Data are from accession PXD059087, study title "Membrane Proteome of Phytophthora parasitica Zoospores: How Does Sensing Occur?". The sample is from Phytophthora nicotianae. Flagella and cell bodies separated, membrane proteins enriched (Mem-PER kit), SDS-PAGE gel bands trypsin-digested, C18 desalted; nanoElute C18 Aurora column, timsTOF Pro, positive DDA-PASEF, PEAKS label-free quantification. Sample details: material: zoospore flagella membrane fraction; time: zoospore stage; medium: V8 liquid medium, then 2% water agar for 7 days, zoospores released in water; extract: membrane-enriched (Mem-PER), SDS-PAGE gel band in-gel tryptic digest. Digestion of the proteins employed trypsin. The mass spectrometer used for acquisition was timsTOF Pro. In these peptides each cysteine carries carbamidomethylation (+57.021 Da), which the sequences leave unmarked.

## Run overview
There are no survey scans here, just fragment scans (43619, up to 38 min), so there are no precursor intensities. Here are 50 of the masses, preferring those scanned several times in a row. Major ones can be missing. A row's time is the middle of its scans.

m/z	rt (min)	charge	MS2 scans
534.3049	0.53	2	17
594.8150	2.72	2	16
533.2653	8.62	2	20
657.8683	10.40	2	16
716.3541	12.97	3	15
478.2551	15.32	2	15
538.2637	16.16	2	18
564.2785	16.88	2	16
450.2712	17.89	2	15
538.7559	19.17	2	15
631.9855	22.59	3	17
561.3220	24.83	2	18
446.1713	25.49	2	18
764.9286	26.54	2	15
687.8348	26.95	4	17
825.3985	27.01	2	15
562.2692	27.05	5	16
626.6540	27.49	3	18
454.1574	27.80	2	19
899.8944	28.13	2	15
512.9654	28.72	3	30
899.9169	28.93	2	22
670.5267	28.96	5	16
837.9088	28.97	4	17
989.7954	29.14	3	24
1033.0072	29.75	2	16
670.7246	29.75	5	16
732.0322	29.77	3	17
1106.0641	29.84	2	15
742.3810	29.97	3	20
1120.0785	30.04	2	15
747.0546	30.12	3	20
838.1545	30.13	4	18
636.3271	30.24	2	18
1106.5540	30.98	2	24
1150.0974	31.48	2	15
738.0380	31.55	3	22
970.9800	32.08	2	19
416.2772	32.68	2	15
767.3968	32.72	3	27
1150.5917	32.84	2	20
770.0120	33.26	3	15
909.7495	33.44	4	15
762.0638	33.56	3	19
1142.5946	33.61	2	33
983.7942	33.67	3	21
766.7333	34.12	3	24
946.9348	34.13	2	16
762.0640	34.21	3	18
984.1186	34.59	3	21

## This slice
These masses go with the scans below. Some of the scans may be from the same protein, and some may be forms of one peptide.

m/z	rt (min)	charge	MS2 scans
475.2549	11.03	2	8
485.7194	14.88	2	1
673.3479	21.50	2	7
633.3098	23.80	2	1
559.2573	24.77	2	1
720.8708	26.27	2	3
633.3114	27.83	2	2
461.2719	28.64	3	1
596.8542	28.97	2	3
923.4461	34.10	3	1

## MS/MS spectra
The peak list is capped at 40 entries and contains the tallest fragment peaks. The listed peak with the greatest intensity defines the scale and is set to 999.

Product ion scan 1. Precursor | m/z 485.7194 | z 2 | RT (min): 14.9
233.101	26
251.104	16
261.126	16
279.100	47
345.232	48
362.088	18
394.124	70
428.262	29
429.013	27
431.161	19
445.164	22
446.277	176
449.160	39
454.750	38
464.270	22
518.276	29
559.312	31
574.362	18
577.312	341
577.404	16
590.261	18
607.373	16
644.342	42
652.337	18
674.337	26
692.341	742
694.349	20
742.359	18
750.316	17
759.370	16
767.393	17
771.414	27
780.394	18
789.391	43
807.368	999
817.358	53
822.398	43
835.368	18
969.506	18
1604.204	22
Interpreted peaks: 446.277 -> y4, 577.312 -> y5 +M, 692.341 -> y6 +D, 807.368 -> y7 +D, 279.100 -> b2 +YD, 394.124 -> b3 +D, 428.262 -> y4-H2O, 559.312 -> y5-H2O, 674.337 -> y6-H2O, 251.104 -> a2
Likeliest peptide: YDDMTLGR
Estimated confidence: 0.99
Protein: Mitochondrial-processing peptidase subunit alpha-2 (AM587_10016990, W2IFE1)

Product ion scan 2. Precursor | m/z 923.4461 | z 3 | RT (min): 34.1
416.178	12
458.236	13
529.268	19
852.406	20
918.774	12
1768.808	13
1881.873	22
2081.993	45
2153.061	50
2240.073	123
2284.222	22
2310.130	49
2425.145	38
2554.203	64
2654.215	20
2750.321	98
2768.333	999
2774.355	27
Interpreted peaks: 1768.808 -> y16, 1881.873 -> y17 +L, 2081.993 -> y19 +SL, 2153.061 -> y20 +A, 2240.073 -> y21 +S, 2425.145 -> y23 +NA, 2554.203 -> y24 +E, 529.268 -> b5, 2768.333 -> precursor, 416.178 -> internal-TENA
Likeliest peptide: ITENASASLLEGVHAAAFYDDM[Oxidation]TLGR
Estimated confidence: 0.90
Protein: Mitochondrial-processing peptidase subunit alpha-2 (AM587_10016990, W2IFE1)

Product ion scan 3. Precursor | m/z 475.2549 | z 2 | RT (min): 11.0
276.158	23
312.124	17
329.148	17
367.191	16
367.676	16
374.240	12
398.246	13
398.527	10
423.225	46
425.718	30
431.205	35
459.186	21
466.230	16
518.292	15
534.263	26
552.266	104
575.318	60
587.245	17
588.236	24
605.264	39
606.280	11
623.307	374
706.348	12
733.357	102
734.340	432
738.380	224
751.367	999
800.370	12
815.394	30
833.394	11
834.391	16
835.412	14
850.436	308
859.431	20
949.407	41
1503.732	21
Interpreted peaks: 276.158 -> y2 +EK, 423.225 -> y3 +F, 552.266 -> y4 +E, 623.307 -> y5 +A, 751.367 -> y6 +Q, 850.436 -> y7 +V, 425.718 -> y7++, 398.246 -> b4, 534.263 -> y4-H2O, 606.280 -> y5-NH3, 733.357 -> y6-H2O, 734.340 -> y6-NH3, 367.676 -> y6-NH3++, 833.394 -> y7-NH3, 329.148 -> internal-QAE
Likeliest peptide: VVQAEFEK
Estimated confidence: 0.99
Protein: Mitochondrial-processing peptidase subunit alpha-2 (AM587_10016990, W2IFE1)

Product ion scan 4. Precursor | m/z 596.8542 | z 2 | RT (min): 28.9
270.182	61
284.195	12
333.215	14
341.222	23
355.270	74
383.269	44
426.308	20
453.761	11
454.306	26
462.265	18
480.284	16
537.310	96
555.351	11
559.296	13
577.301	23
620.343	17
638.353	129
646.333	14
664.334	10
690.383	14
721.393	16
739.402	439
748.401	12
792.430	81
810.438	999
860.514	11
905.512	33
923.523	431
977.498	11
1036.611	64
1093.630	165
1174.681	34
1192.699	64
Interpreted peaks: 333.215 -> y3 +VSK, 480.284 -> y4 +F, 537.310 -> y5 +G, 638.353 -> y6 +T, 739.402 -> y7 +T, 810.438 -> y8 +A, 923.523 -> y9 +I, 462.265 -> y9++, 1036.611 -> y10 +L, 1093.630 -> y11 +G, 270.182 -> b3 +VGL, 383.269 -> b4 +I, 454.306 -> b5 +A, 555.351 -> b6 +T, 620.343 -> y6-H2O, 721.393 -> y7-H2O, 792.430 -> y8-H2O, 905.512 -> y9-H2O, 355.270 -> a4, 426.308 -> a5, 1192.699 -> precursor
Likeliest peptide: VGLIATTGFVSK
Estimated confidence: 0.99
Protein: Mitochondrial-processing peptidase subunit alpha-2 (AM587_10016990, W2IFE1)

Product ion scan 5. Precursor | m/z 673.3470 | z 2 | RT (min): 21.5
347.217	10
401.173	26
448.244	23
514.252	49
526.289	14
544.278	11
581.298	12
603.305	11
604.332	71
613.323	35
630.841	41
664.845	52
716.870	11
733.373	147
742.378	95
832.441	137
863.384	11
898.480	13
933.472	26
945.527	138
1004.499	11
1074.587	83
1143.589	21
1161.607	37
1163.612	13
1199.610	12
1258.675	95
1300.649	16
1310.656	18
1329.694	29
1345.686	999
Interpreted peaks: 448.244 -> y4, 604.332 -> y6 +GV, 733.373 -> y7 +E, 832.441 -> y8 +V, 945.527 -> y9 +L, 1074.587 -> y10 +E, 1161.607 -> y11 +S, 581.298 -> y11++, 1258.675 -> y12 +P, 401.173 -> b4, 514.252 -> b5 +L, 613.323 -> b6 +V, 1143.589 -> y11-H2O, 664.845 -> precursor-NH3++, 1345.686 -> precursor, 526.289 -> internal-PSELV
Likeliest peptide: SPSELVEGVTAEK
Estimated confidence: 0.99
Protein: Mitochondrial-processing peptidase subunit alpha-2 (AM587_10016990, W2IFE1)

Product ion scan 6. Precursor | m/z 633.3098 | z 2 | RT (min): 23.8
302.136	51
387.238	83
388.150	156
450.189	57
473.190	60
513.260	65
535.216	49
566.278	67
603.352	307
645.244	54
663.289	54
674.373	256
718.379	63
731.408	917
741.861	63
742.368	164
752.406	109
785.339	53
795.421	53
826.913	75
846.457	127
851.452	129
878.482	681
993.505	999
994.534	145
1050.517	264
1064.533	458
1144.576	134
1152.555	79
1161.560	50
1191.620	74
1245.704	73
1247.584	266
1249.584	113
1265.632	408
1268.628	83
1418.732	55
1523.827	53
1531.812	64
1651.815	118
Interpreted peaks: 603.352 -> y5, 674.373 -> y6 +A, 731.408 -> y7 +G, 878.482 -> y8 +F, 993.505 -> y9 +D, 1064.533 -> y10 +A, 388.150 -> b4, 535.216 -> b5 +F
Likeliest peptide: NSADFGASQ[Deamidated]VLR
Estimated confidence: 0.95
Protein: Mitochondrial-processing peptidase subunit alpha-2 (AM587_10016990, W2IFE1)

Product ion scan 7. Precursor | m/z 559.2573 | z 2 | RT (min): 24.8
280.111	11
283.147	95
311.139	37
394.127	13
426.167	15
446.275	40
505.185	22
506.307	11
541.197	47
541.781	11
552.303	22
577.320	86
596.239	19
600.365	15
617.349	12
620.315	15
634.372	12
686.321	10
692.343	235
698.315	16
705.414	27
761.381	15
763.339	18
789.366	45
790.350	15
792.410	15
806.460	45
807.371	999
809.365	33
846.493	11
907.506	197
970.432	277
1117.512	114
Relative to scan 1, the neutral mass is about 147.08 Da heavier. Shared peaks include scan 1's y4, y5, y6 and y7. Shifted by that mass: that scan's b2 to 426.167 (b3 here), b3 to 541.197 (b4 here).
Interpreted peaks: 446.275 -> y4, 577.320 -> y5 +M, 692.343 -> y6 +D, 807.371 -> y7 +D, 970.432 -> y8 +Y, 311.139 -> b2 +FY, 426.167 -> b3 +D, 541.197 -> b4 +D, 789.366 -> y7-H2O, 790.350 -> y7-NH3, 283.147 -> a2, 394.127 -> internal-YDD
Likeliest peptide: FYDDMTLGR
Estimated confidence: 0.99
Protein: Mitochondrial-processing peptidase subunit alpha-2 (AM587_10016990, W2IFE1)

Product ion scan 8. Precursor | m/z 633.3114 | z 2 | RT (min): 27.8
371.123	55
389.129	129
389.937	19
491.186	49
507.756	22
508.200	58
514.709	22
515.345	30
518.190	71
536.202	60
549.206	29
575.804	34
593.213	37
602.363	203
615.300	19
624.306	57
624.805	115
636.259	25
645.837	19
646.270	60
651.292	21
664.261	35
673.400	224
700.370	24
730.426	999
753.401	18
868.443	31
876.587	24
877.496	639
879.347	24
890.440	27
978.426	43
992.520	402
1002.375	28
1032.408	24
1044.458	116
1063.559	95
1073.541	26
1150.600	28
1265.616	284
Interpreted peaks: 602.363 -> y5, 673.400 -> y6 +A, 730.426 -> y7 +G, 877.496 -> y8 +F, 992.520 -> y9 +D, 1063.559 -> y10 +A, 1150.600 -> y11 +S, 575.804 -> y11++, 389.129 -> b4, 536.202 -> b5 +F, 593.213 -> b6 +G, 664.261 -> b7 +A, 879.347 -> b9 +SQ, 978.426 -> b10 +V, 371.123 -> b4-H2O, 518.190 -> b5-H2O, 624.306 -> precursor-H2O++, 624.805 -> precursor-NH3++, 1265.616 -> precursor
Likeliest peptide: N[Deamidated]SADFGASQVLR
Estimated confidence: 0.99
Protein: Mitochondrial-processing peptidase subunit alpha-2 (AM587_10016990, W2IFE1)

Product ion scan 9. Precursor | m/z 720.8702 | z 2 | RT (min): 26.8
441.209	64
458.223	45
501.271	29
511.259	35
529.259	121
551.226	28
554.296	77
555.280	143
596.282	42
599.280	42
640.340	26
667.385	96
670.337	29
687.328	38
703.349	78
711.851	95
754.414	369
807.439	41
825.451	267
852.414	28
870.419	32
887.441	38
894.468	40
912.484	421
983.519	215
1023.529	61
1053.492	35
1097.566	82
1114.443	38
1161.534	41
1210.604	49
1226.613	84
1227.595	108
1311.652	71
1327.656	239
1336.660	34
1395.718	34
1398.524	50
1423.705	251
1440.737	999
Compared with scan 2, this peptide measures about 1327.59 Da lighter. The peaks in common include that scan's b5. Shifted by that mass: that scan's y16 to 441.209 (y4 here), y17 to 554.296 (y5 here), y19 to 754.414 (y7 here), y20 to 825.451 (y8 here), y21 to 912.484 (y9 here).
Interpreted peaks: 441.209 -> y4, 554.296 -> y5 +L, 667.385 -> y6 +L, 754.414 -> y7 +S, 825.451 -> y8 +A, 912.484 -> y9 +S, 983.519 -> y10 +A, 1097.566 -> y11 +N, 1226.613 -> y12 +E, 1327.656 -> y13 +T, 458.223 -> b4, 529.259 -> b5 +A, 687.328 -> b7 +SA, 887.441 -> b9 +SL, 807.439 -> y8-H2O, 894.468 -> y9-H2O, 511.259 -> b5-H2O, 599.280 -> b6-NH3, 870.419 -> b9-NH3, 501.271 -> a5, 1440.737 -> precursor
Likeliest peptide: ITENASASLLEGVH
Estimated confidence: 0.99
Protein: Mitochondrial-processing peptidase subunit alpha-2 (AM587_10016990, W2IFE1)

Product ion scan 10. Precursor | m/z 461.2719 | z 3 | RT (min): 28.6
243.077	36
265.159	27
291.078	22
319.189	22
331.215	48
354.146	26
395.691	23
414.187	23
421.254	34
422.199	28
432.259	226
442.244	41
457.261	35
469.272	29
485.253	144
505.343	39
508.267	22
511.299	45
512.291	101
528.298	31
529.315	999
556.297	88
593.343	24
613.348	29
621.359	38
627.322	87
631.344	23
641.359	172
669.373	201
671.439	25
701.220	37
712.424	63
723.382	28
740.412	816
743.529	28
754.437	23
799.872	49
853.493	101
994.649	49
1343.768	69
Interpreted peaks: 331.215 -> y3 +VGR, 432.259 -> y4 +T, 529.315 -> y5 +P, 265.159 -> y5++, 485.253 -> b4, 556.297 -> b5 +A, 669.373 -> b6 +L, 740.412 -> b7 +A, 853.493 -> b8 +L, 511.299 -> y5-H2O, 512.291 -> y5-NH3, 457.261 -> a4, 528.298 -> a5
Likeliest peptide: FTHVALALPTVGR
Estimated confidence: 0.99
Protein: Mitochondrial-processing peptidase subunit alpha-2 (AM587_10016990, W2IFE1)

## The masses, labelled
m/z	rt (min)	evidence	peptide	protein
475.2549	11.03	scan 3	VVQAEFEK	Mitochondrial-processing peptidase subunit alpha-2 (W2IFE1)
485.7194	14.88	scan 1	YDDMTLGR	Mitochondrial-processing peptidase subunit alpha-2 (W2IFE1)
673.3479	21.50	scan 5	SPSELVEGVTAEK	Mitochondrial-processing peptidase subunit alpha-2 (W2IFE1)
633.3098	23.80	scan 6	NSADFGASQ[Deamidated]VLR	Mitochondrial-processing peptidase subunit alpha-2 (W2IFE1)
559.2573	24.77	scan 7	FYDDMTLGR	Mitochondrial-processing peptidase subunit alpha-2 (W2IFE1)
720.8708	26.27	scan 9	ITENASASLLEGVH	Mitochondrial-processing peptidase subunit alpha-2 (W2IFE1)
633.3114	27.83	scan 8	N[Deamidated]SADFGASQVLR	Mitochondrial-processing peptidase subunit alpha-2 (W2IFE1)
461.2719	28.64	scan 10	FTHVALALPTVGR	Mitochondrial-processing peptidase subunit alpha-2 (W2IFE1)
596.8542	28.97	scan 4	VGLIATTGFVSK	Mitochondrial-processing peptidase subunit alpha-2 (W2IFE1)
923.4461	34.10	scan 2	ITENASASLLEGVHAAAFYDDM[Oxidation]TLGR	Mitochondrial-processing peptidase subunit alpha-2 (W2IFE1)

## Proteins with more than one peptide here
- Scans 1, 2, 3, 4, 5, 6, 7, 8, 9 and 10: 9 peptides of Mitochondrial-processing peptidase subunit alpha-2 (AM587_10016990, W2IFE1). These scans cover residues 168-201, 279-303 and 388-412 of its 447 residues.